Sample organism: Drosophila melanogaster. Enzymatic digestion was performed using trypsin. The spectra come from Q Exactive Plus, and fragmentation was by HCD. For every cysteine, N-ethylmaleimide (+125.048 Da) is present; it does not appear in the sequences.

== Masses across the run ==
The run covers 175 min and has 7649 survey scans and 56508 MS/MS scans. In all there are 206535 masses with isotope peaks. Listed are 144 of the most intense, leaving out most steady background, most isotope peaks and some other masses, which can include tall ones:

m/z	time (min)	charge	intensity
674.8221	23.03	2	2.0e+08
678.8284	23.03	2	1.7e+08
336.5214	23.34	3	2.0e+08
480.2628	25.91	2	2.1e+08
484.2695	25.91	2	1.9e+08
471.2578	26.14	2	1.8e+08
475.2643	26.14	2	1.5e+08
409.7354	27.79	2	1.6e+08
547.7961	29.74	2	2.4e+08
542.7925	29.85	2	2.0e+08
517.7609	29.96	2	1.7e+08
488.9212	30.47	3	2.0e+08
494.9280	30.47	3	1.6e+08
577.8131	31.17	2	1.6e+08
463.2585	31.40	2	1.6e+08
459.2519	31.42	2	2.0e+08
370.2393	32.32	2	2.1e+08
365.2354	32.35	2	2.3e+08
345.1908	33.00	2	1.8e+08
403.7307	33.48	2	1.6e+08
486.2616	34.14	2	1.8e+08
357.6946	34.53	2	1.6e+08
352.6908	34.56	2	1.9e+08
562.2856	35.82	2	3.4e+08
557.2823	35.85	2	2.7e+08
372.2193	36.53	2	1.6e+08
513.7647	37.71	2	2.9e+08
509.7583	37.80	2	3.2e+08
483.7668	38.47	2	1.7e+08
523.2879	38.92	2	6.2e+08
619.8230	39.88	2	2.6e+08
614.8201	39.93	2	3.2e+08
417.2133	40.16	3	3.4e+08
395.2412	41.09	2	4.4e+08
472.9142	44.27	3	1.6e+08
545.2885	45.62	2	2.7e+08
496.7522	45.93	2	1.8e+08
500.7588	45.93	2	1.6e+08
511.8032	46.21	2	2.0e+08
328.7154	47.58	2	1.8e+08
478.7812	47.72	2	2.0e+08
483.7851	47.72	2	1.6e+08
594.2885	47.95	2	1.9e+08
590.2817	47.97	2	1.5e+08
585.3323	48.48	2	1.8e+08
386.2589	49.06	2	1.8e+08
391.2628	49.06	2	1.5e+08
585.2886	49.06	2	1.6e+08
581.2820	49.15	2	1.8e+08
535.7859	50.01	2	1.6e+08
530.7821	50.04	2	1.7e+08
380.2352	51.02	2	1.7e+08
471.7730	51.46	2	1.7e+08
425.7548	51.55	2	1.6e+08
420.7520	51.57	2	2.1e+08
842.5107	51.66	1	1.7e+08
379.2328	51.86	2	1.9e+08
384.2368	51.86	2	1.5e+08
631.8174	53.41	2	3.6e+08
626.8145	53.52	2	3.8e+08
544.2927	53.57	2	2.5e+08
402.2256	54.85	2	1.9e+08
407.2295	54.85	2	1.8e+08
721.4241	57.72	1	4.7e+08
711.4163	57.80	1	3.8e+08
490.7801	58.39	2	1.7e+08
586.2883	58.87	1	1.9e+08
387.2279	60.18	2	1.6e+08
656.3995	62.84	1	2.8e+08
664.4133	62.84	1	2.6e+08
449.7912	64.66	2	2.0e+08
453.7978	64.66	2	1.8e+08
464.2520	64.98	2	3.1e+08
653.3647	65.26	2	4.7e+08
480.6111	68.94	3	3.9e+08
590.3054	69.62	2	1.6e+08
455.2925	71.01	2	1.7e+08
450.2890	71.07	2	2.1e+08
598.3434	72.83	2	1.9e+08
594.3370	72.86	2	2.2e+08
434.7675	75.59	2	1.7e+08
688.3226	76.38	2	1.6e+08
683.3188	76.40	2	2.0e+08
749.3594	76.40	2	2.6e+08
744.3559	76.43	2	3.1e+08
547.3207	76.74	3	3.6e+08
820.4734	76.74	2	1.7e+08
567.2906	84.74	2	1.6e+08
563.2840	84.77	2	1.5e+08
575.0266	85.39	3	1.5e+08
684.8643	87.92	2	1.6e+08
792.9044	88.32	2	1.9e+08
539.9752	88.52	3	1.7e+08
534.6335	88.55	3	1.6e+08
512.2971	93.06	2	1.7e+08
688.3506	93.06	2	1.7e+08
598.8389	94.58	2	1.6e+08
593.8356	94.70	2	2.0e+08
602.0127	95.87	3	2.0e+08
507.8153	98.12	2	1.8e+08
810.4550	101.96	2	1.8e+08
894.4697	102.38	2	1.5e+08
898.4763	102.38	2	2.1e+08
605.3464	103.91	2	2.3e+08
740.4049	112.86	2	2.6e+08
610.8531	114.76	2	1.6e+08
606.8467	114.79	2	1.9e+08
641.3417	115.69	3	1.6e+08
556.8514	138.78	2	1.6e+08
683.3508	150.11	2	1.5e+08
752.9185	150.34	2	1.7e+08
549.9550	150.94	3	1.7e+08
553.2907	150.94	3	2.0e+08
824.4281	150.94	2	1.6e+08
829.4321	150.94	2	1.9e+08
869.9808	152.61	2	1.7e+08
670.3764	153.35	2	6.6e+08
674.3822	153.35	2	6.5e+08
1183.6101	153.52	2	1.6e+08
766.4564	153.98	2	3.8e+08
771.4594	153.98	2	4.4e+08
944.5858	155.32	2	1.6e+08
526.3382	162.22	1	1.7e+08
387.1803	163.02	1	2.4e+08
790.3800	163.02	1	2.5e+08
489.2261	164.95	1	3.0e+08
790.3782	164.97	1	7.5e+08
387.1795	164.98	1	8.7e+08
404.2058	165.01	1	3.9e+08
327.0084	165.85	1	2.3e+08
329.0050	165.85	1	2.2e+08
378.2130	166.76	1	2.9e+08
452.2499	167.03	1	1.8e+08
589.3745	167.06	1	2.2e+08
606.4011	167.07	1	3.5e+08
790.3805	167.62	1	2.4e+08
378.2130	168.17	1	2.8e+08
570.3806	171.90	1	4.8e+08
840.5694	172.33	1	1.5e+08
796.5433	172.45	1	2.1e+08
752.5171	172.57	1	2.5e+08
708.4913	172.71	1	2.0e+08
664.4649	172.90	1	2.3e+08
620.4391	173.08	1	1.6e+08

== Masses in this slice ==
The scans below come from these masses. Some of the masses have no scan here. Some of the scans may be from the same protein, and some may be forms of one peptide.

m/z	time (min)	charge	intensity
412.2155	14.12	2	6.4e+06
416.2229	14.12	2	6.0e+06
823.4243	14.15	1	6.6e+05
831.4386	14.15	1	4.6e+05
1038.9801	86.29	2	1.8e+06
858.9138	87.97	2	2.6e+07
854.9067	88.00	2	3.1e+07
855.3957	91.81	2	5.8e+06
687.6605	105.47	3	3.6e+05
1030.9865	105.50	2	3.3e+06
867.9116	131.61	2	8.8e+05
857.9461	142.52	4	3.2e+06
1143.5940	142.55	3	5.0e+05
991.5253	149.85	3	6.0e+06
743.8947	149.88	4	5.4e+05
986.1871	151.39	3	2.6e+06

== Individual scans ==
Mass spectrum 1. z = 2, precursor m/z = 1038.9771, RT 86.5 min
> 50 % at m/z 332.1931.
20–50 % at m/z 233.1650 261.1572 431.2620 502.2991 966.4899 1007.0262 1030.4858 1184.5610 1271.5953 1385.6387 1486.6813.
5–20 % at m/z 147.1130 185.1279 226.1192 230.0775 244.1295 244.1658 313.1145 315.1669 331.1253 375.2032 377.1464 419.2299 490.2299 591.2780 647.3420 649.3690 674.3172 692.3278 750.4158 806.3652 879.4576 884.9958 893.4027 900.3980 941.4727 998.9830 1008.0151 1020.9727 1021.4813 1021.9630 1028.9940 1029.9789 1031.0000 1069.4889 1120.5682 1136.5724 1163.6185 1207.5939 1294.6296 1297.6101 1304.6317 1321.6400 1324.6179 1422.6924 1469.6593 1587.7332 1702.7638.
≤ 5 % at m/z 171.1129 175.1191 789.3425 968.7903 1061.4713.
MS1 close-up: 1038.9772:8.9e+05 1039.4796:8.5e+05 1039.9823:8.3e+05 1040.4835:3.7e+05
Fragment assignments:
ion	m/z
y1	147.1130
int(AV)	171.1129
int(ND)	230.0775
a2	233.1650
y2-NH3	244.1295
b2	261.1572
int(NDT-H2O)	313.1145
y3-NH3	315.1669
int(NDT)	331.1253
y3	332.1931
b3	375.2032
int(FND)	377.1464
int(TFAV)	419.2299
y4	431.2620
b4	490.2299
y5	502.2991
b5	591.2780
y6	649.3690
b6-H2O	674.3172
b6	692.3278
y7	750.4158
b7-NH3	789.3425
b7	806.3652
y8	879.4576
b8	893.4027
y17-NH3²⁺	900.3980
y9	966.4899
parent-H2O²⁺	1029.9789
parent-H2O²⁺ M+1	1030.4858
y11-CH4SO	1120.5682
y11	1184.5610
y12-CH4SO	1207.5939
y12	1271.5953
y13-CH4SO	1321.6400
y13	1385.6387
y14-CH4SO	1422.6924
y14-NH3	1469.6593
y14	1486.6813
y15	1587.7332
y16	1702.7638
Best match: LFNDTTNSM[Oxidation]ASETFAVANK
Certainty: probable
Other possibilities: none close

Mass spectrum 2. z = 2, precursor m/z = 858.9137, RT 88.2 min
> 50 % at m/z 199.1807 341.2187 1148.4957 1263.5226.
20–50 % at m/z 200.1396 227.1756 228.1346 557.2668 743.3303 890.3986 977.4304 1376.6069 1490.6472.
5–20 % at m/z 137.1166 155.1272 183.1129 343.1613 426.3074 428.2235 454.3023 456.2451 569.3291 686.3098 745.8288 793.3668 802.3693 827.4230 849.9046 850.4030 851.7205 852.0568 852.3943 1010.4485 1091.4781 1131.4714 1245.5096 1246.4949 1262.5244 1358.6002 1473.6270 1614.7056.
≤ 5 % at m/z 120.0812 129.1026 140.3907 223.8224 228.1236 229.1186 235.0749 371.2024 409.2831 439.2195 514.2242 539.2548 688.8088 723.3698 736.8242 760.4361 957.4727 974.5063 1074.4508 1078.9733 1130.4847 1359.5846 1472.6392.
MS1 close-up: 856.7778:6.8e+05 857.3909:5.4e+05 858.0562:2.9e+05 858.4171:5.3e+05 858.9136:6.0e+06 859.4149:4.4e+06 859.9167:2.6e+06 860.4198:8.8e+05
Fragment assignments:
ion	m/z
imm F	120.0812
y1-H2O	137.1166
y1	155.1272
a2	199.1807
int(LN-CO)	200.1396
b2	227.1756
int(LN)	228.1346
int(LD)	229.1186
b3	341.2187
int(NLD)	343.1613
y3	371.2024
a4	426.3074
y4	428.2235
b4	454.3023
int(LNLD)	456.2451
y5-H2O	539.2548
y5	557.2668
b5	569.3291
y6	686.3098
y13²⁺	688.8088
b7-NH3	723.3698
y14-H2O²⁺	736.8242
y7	743.3303
y14²⁺	745.8288
y15-H2O²⁺	793.3668
y15²⁺	802.3693
b8	827.4230
parent-H2O²⁺	849.9046
parent-NH3²⁺	850.4030
y8	890.3986
b9-NH3	957.4727
y9	977.4304
y10-NH3	1074.4508
y10	1091.4781
y11-H2O	1130.4847
y11-NH3	1131.4714
y11	1148.4957
y12-H2O	1245.5096
y12-NH3	1246.4949
y12	1263.5226
y13-H2O	1358.6002
y13-NH3	1359.5846
y13	1376.6069
y14-H2O	1472.6392
y14-NH3	1473.6270
y14	1490.6472
Best match: ILNLDGNSFGEEGSEK[Label:13C(6)15N(2)]
Certainty: secure
Other possibilities: none close

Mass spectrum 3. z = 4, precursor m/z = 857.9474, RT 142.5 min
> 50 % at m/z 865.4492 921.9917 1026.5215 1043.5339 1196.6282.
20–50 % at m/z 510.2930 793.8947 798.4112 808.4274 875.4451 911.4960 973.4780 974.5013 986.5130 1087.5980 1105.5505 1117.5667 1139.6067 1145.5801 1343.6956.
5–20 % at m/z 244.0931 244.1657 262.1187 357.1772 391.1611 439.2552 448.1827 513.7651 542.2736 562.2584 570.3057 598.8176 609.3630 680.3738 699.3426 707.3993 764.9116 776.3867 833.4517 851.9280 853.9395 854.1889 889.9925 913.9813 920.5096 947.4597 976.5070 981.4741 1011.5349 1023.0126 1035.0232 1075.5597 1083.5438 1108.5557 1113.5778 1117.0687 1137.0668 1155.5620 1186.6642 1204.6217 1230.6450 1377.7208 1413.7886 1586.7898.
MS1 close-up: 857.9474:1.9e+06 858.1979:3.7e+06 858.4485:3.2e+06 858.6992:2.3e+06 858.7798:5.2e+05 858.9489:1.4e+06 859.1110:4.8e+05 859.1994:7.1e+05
Fragment assignments:
ion	m/z
int(NE)	244.0931
y2	244.1657
int(FN)	262.1187
int(NEI)	357.1772
int(FNE)	391.1611
int(GFNE)	448.1827
b9²⁺	513.7651
b5	570.3057
b11²⁺	598.8176
b6	699.3426
y14²⁺	707.3993
y15²⁺	764.9116
b14²⁺	793.8947
b7	798.4112
y16²⁺	808.4274
y17-CH4SO²⁺	833.4517
y17²⁺	865.4492
y8	875.4451
y18-CH4SO²⁺	889.9925
b8	911.4960
y18²⁺	921.9917
y9	974.5013
y19²⁺	986.5130
y20-CH4SO²⁺	1011.5349
b9	1026.5215
y20-NH3²⁺	1035.0232
y20²⁺	1043.5339
y10	1087.5980
y21-NH3²⁺	1108.5557
y22-CH4SO²⁺	1113.5778
y21²⁺	1117.0687
y21²⁺ M+1	1117.5667
y22-NH3²⁺	1137.0668
b10	1139.6067
y22²⁺	1145.5801
y11	1186.6642
b11	1196.6282
b12	1343.6956
y14	1413.7886
b14	1586.7898
Best match: GNERLEVIDLGFNEINSDGGLVLVNAM[Oxidation]GNKPK
Certainty: secure
Other possibilities: none close

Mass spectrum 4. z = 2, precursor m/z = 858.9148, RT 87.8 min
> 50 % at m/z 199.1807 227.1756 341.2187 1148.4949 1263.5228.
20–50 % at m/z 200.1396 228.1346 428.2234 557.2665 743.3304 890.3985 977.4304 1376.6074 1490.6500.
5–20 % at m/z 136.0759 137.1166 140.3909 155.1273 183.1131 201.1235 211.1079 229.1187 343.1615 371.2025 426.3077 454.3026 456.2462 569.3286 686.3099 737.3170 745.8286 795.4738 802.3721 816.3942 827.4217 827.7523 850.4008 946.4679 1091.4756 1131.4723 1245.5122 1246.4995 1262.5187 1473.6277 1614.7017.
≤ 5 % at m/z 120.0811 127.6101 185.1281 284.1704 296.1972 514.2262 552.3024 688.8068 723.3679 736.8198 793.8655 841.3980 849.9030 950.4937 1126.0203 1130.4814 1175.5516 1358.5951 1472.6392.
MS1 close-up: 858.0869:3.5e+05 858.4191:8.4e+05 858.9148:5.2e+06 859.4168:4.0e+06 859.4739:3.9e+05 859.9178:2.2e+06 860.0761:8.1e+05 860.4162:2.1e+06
Same precursor as scan 2 and at about the same time. Recurring here: that scan's y10, y11, y12, y13, y13²⁺, y14, y14²⁺ and y15²⁺.
Fragment assignments:
ion	m/z
imm F	120.0811
y1-H2O	137.1166
y1	155.1273
a2	199.1807
int(LN-CO)	200.1396
int(LD-CO)	201.1235
b2	227.1756
int(LN)	228.1346
int(LD)	229.1187
y2	284.1704
b3	341.2187
int(NLD)	343.1615
y3	371.2025
a4	426.3077
y4	428.2234
b4	454.3026
int(LNLD)	456.2462
b5-NH3	552.3024
y5	557.2665
b5	569.3286
y6	686.3099
y13²⁺	688.8068
b7-NH3	723.3679
y14-H2O²⁺	736.8198
y14-NH3²⁺	737.3170
y7	743.3304
y14²⁺	745.8286
y15²⁺	802.3721
b8	827.4217
parent-H2O²⁺	849.9030
parent-NH3²⁺	850.4008
y8	890.3985
y9	977.4304
y10	1091.4756
y11-H2O	1130.4814
y11-NH3	1131.4723
y11	1148.4949
y12-H2O	1245.5122
y12-NH3	1246.4995
y12	1263.5228
y13-H2O	1358.5951
y13	1376.6074
y14-H2O	1472.6392
y14-NH3	1473.6277
y14	1490.6500
Best match: ILNLDGNSFGEEGSEK[Label:13C(6)15N(2)]
Certainty: secure
Other possibilities: none close

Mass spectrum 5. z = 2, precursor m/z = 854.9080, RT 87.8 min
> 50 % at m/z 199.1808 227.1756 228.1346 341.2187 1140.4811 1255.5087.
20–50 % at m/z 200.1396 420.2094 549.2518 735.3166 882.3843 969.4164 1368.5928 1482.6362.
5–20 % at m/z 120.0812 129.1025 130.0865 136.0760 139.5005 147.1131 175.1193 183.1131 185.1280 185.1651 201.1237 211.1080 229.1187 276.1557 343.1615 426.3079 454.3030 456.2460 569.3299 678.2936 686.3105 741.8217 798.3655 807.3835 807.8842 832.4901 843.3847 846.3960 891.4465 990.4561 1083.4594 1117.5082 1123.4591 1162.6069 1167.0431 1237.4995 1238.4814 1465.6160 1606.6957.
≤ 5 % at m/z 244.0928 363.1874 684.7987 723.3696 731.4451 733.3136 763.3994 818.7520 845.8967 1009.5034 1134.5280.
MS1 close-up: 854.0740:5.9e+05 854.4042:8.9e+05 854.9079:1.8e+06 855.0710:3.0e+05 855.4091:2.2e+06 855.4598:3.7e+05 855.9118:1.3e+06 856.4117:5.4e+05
Relative to scan 2, the neutral mass is about 8.01 Da lighter. The peaks in common include that scan's b2, b3, b4 and b5. Shifted by that mass: that scan's y1 to 147.1131, y3 to 363.1874, y4 to 420.2094, y5 to 549.2518, y6 to 678.2936.
Fragment assignments:
ion	m/z
imm F	120.0812
y1-H2O	129.1025
y1-NH3	130.0865
y1	147.1131
a2	199.1808
int(LN-CO)	200.1396
int(LD-CO)	201.1237
b2	227.1756
int(LN)	228.1346
int(LD)	229.1187
y2	276.1557
b3	341.2187
int(NLD)	343.1615
y3	363.1874
y4	420.2094
a4	426.3079
b4	454.3030
int(LNLD)	456.2460
y5	549.2518
b5	569.3299
y6	678.2936
y13²⁺	684.7987
b7-NH3	723.3696
y14-NH3²⁺	733.3136
y7	735.3166
y14²⁺	741.8217
y15²⁺	798.3655
parent-H2O²⁺	845.8967
parent-NH3²⁺	846.3960
y8	882.3843
y9	969.4164
y10	1083.4594
y11-NH3	1123.4591
y11	1140.4811
y12-H2O	1237.4995
y12-NH3	1238.4814
y12	1255.5087
y13	1368.5928
y14-NH3	1465.6160
y14	1482.6362
Best match: ILNLDGNSFGEEGSEK
Certainty: secure
Other possibilities: none close

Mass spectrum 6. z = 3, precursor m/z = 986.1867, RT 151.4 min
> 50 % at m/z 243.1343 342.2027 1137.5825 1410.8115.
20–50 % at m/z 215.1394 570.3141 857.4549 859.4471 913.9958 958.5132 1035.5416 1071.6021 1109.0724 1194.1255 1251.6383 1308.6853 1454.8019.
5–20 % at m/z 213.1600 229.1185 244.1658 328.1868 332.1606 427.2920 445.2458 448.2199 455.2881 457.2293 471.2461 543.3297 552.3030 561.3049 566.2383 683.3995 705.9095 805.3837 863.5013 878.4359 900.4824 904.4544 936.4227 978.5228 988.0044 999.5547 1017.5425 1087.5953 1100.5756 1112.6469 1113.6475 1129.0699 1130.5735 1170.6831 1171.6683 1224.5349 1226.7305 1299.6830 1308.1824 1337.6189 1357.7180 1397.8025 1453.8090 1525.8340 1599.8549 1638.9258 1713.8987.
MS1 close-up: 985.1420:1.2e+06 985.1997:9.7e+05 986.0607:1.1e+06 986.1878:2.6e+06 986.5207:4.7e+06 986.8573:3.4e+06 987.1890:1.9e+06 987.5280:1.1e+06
Fragment assignments:
ion	m/z
int(VI)	213.1600
a2	215.1394
int(EV)	229.1185
b2	243.1343
y2	244.1658
int(VID)	328.1868
b3	342.2027
a4	427.2920
b4	455.2881
int(EVID)	457.2293
y9-NH3²⁺	471.2461
y5	543.3297
b5-H2O	552.3030
b5	570.3141
b6	683.3995
y17²⁺	857.4549
y8	859.4471
y18²⁺	913.9958
y9	958.5132
y19²⁺	978.5228
y20²⁺	1035.5416
y10	1071.6021
y21²⁺	1109.0724
y22-NH3²⁺	1129.0699
b10	1130.5735
y22²⁺	1137.5825
y23²⁺	1194.1255
y24²⁺	1251.6383
y25²⁺	1308.1824
y25²⁺ M+1	1308.6853
y14	1397.8025
y16	1599.8549
y17	1713.8987
Best match: LEVIDLGFNEINSDGGLVLVNAMGNKPK
Certainty: secure
Other possibilities: none close

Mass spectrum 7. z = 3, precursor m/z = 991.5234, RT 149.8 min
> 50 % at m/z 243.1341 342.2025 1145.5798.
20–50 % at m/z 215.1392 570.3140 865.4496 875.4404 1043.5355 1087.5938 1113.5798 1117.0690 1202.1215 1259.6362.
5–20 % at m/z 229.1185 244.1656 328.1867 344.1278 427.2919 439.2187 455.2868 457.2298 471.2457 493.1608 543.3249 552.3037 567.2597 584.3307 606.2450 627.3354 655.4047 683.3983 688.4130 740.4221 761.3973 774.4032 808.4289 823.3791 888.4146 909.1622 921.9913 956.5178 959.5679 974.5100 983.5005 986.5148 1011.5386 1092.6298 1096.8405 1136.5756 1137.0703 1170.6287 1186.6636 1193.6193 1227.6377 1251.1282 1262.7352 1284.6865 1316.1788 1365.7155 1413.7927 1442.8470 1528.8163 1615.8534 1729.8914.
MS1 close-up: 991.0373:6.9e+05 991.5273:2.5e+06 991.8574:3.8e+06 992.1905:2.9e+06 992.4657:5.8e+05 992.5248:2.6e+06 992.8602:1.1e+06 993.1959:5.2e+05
Compared with scan 6, the neutral mass is about 16.01 Da heavier. The peaks in common include scan 6's b2, b3, b4, b5, b6, y2 and y5. Moved by the same mass: scan 6's y8 to 875.4404, y9 to 974.5100, y10 to 1087.5938, y14 to 1413.7927, y16 to 1615.8534.
Fragment assignments:
ion	m/z
a2	215.1392
int(EV)	229.1185
b2	243.1341
y2	244.1656
int(VID)	328.1867
b3	342.2025
a4	427.2919
b4	455.2868
int(EVID)	457.2298
y5	543.3249
b5-H2O	552.3037
b5	570.3140
a6	655.4047
b6	683.3983
b7	740.4221
y7	761.3973
y16²⁺	808.4289
y17²⁺	865.4496
y8	875.4404
y18²⁺	921.9913
y9	974.5100
y19²⁺	986.5148
y20-CH4SO²⁺	1011.5386
y20²⁺	1043.5355
y10	1087.5938
y22-CH4SO²⁺	1113.5798
y21²⁺	1117.0690
y22-H2O²⁺	1136.5756
y22-NH3²⁺	1137.0703
y22²⁺	1145.5798
y11	1186.6636
y23-NH3²⁺	1193.6193
y23²⁺	1202.1215
y24-CH4SO²⁺	1227.6377
y24-NH3²⁺	1251.1282
y24²⁺	1259.6362
y25²⁺	1316.1788
y26²⁺	1365.7155
y14	1413.7927
y15	1528.8163
y16	1615.8534
y17	1729.8914
Best match: LEVIDLGFNEINSDGGLVLVNAM[Oxidation]GNKPK
Certainty: secure
Other possibilities: none close

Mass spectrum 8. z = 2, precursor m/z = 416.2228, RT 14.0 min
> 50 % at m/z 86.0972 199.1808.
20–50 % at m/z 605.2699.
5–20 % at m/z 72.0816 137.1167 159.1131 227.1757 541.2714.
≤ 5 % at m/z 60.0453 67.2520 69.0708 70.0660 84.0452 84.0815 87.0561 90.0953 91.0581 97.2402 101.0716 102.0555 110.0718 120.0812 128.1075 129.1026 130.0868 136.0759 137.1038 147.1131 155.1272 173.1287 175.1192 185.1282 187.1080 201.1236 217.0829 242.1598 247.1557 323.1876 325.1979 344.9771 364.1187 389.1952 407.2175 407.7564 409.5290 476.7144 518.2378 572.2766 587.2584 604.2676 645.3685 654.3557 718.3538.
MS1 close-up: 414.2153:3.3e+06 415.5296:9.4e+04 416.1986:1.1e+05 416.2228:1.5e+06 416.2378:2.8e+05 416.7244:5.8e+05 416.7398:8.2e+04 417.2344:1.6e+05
Fragment assignments:
ion	m/z
imm S	60.0453
imm E-H2O	84.0452
imm L/I	86.0972
imm E	102.0555
y1-H2O	137.1167
y1	155.1272
int(IS-CO)	173.1287
a2	199.1808
int(IS)	201.1236
int(SE)	217.0829
b2	227.1757
y2	242.1598
y3-CH4SO	325.1979
int(SEM[Oxidation])	364.1187
y3	389.1952
parent-H2O²⁺	407.2175
y4	518.2378
y5-CH4SO	541.2714
b5-H2O	572.2766
y5-H2O	587.2584
y5	605.2699
y6-CH4SO	654.3557
y6	718.3538
Best match: IISEM[Oxidation]SK[Label:13C(6)15N(2)]
Certainty: secure
Other possibilities: none close

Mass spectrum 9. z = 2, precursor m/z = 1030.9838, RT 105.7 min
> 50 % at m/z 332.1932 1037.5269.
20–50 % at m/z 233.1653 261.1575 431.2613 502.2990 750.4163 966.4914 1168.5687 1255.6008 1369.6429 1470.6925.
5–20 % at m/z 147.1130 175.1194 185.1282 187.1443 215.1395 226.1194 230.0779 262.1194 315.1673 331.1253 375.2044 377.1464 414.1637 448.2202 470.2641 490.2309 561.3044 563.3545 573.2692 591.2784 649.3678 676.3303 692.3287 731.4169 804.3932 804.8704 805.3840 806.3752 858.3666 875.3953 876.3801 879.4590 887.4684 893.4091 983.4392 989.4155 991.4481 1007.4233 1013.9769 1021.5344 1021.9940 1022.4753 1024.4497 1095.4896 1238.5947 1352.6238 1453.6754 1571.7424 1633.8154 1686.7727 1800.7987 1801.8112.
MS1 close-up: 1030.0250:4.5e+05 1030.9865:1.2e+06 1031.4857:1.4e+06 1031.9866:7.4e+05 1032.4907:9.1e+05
Against scan 1, this peptide measures about 15.99 Da lighter. Shared peaks include scan 1's y1, y3, y4, y5, y6, y7, y8 and y9. Shifted by that mass: that scan's y11 to 1168.5687, y12 to 1255.6008, y13 to 1369.6429, y14 to 1470.6925, y15 to 1571.7424.
Fragment assignments:
ion	m/z
y1	147.1130
int(ND)	230.0779
a2	233.1653
b2	261.1575
int(FN)	262.1194
y3-NH3	315.1673
int(NDT)	331.1253
y3	332.1932
b3	375.2044
int(FND)	377.1464
y4	431.2613
b4	490.2309
y5	502.2990
b5-H2O	573.2692
b5	591.2784
y6	649.3678
b6	692.3287
y7	750.4163
b7	806.3752
b8-H2O	875.3953
b8-NH3	876.3801
y8	879.4590
b8	893.4091
y9	966.4914
b9-NH3	1007.4233
parent-NH3²⁺	1022.4753
b9	1024.4497
y10	1037.5269
b10	1095.4896
y11	1168.5687
y12	1255.6008
y13-NH3	1352.6238
y13	1369.6429
y14-NH3	1453.6754
y14	1470.6925
y15	1571.7424
y16	1686.7727
Best match: LFNDTTNSMASETFAVANK
Certainty: secure
Other possibilities: none close

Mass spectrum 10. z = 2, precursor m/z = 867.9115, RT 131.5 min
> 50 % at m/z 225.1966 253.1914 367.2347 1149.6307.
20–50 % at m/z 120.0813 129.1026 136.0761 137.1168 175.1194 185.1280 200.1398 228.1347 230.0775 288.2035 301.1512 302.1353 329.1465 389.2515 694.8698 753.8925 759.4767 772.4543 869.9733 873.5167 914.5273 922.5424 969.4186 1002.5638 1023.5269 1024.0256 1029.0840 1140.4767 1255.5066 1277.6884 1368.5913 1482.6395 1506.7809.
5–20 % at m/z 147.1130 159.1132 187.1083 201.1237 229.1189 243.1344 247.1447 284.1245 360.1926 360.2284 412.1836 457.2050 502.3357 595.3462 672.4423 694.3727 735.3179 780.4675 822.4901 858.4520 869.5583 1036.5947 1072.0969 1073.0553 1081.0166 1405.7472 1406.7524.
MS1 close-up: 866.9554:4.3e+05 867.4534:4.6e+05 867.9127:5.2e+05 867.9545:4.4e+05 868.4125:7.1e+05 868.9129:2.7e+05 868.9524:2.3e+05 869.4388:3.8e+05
Fragment assignments:
ion	m/z
imm F	120.0813
y1-H2O	129.1026
y1	147.1130
a2	225.1966
b2	253.1914
b3	367.2347
b5	595.3462
y7	735.3179
y9	969.4186
y11	1140.4767
y12	1255.5066
y13	1368.5913
y14	1482.6395
Best match: [Delta:H(2)C(2)]-ILNLDGNSFGEEGSEK
Certainty: outside chance
Other possibilities: none close

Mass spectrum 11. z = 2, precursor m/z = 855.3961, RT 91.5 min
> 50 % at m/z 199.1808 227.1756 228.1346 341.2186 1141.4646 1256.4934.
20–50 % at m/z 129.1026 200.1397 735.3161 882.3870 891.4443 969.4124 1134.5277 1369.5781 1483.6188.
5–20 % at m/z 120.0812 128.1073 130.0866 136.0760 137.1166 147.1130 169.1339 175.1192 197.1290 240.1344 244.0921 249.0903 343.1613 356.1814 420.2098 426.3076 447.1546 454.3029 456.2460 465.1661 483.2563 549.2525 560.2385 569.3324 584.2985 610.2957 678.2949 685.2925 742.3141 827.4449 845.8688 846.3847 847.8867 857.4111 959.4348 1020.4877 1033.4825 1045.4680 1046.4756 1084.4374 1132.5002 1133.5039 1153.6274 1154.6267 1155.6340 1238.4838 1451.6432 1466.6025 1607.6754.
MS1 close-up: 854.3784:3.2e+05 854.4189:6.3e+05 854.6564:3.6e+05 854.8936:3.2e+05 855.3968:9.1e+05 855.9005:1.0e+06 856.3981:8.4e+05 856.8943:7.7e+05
Against scan 5, this peptide measures about 0.98 Da heavier. Recurring here: that scan's b5, y1, y4, y5, y6, y7, y8 and y9. Moved by the same mass, divided by the ion's charge: that scan's y10 to 1084.4374, y11 to 1141.4646, y12 to 1256.4934, y13 to 1369.5781, y13²⁺ to 685.2925.
Fragment assignments:
ion	m/z
imm F	120.0812
y1-H2O	129.1026
y1-NH3	130.0866
y1	147.1130
a2	199.1808
int(LN-CO)	200.1397
b2	227.1756
int(LN)	228.1346
b3	341.2186
int(NLD)	343.1613
y4	420.2098
a4	426.3076
b4	454.3029
int(LNLD)	456.2460
y5	549.2525
b5	569.3324
y6	678.2949
y13²⁺	685.2925
y7	735.3161
y14²⁺	742.3141
parent-H2O²⁺	846.3847
y8	882.3870
y9	969.4124
y10	1084.4374
y11	1141.4646
y12-H2O	1238.4838
y12	1256.4934
y13	1369.5781
y14-NH3	1466.6025
y14	1483.6188
Best match: ILNLDGN[Deamidated]SFGEEGSEK
Certainty: secure
Other possibilities: none close

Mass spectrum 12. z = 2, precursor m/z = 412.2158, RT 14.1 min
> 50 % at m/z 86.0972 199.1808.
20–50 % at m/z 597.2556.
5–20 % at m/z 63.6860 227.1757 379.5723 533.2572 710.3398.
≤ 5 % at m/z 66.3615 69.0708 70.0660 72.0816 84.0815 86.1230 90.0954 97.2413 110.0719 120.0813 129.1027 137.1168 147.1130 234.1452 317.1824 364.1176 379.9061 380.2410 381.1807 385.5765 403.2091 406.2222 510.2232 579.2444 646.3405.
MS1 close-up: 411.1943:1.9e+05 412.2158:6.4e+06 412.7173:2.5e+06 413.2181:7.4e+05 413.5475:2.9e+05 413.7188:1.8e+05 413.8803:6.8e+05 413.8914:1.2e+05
Relative to scan 8, this peptide measures about 8.01 Da lighter. Recurring here: that scan's b2. Shifted by that mass: scan 8's y1 to 147.1130, y2 to 234.1452, y3 to 381.1807, y4 to 510.2232, y5 to 597.2556.
Fragment assignments:
ion	m/z
imm K-NH3	84.0815
imm L/I	86.0972
y1-H2O	129.1027
y1	147.1130
a2	199.1808
b2	227.1757
y2	234.1452
y3-CH4SO	317.1824
int(SEM[Oxidation])	364.1176
y3	381.1807
parent-H2O²⁺	403.2091
y4	510.2232
y5-CH4SO	533.2572
y5-H2O	579.2444
y5	597.2556
y6-CH4SO	646.3405
y6	710.3398
Best match: IISEM[Oxidation]SK
Certainty: secure
Other possibilities: none close

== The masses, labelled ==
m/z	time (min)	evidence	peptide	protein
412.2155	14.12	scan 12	IISEM[Oxidation]SK	RanGAP
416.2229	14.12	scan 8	IISEM[Oxidation]SK[Label:13C(6)15N(2)]	RanGAP
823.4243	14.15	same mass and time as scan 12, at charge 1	IISEM[Oxidation]SK	RanGAP
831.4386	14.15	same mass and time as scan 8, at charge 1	IISEM[Oxidation]SK[Label:13C(6)15N(2)]	RanGAP
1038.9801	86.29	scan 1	LFNDTTNSM[Oxidation]ASETFAVANK	RanGAP
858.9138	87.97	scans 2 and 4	ILNLDGNSFGEEGSEK[Label:13C(6)15N(2)]	RanGAP
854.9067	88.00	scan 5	ILNLDGNSFGEEGSEK	RanGAP
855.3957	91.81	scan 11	ILNLDGN[Deamidated]SFGEEGSEK	RanGAP
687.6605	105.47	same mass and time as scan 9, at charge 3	LFNDTTNSMASETFAVANK	RanGAP
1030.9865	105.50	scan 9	LFNDTTNSMASETFAVANK	RanGAP
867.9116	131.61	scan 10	[Delta:H(2)C(2)]-ILNLDGNSFGEEGSEK (only a guess)	RanGAP, if the peptide is right
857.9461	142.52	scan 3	GNERLEVIDLGFNEINSDGGLVLVNAM[Oxidation]GNKPK	RanGAP
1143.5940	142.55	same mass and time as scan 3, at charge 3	GNERLEVIDLGFNEINSDGGLVLVNAM[Oxidation]GNKPK	RanGAP
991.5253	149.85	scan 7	LEVIDLGFNEINSDGGLVLVNAM[Oxidation]GNKPK	RanGAP
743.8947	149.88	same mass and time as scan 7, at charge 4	LEVIDLGFNEINSDGGLVLVNAM[Oxidation]GNKPK	RanGAP
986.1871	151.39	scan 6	LEVIDLGFNEINSDGGLVLVNAMGNKPK	RanGAP

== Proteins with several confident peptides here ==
- Scans 1, 2, 3, 4, 5, 6, 7, 8, 9, 11 and 12: 5 peptides of Ran GTPase-activating protein (RanGAP, Q9VIW3). These scans cover residues 287-318, 321-343 and 429-447 of its 596 residues. Scan 10 may belong here too.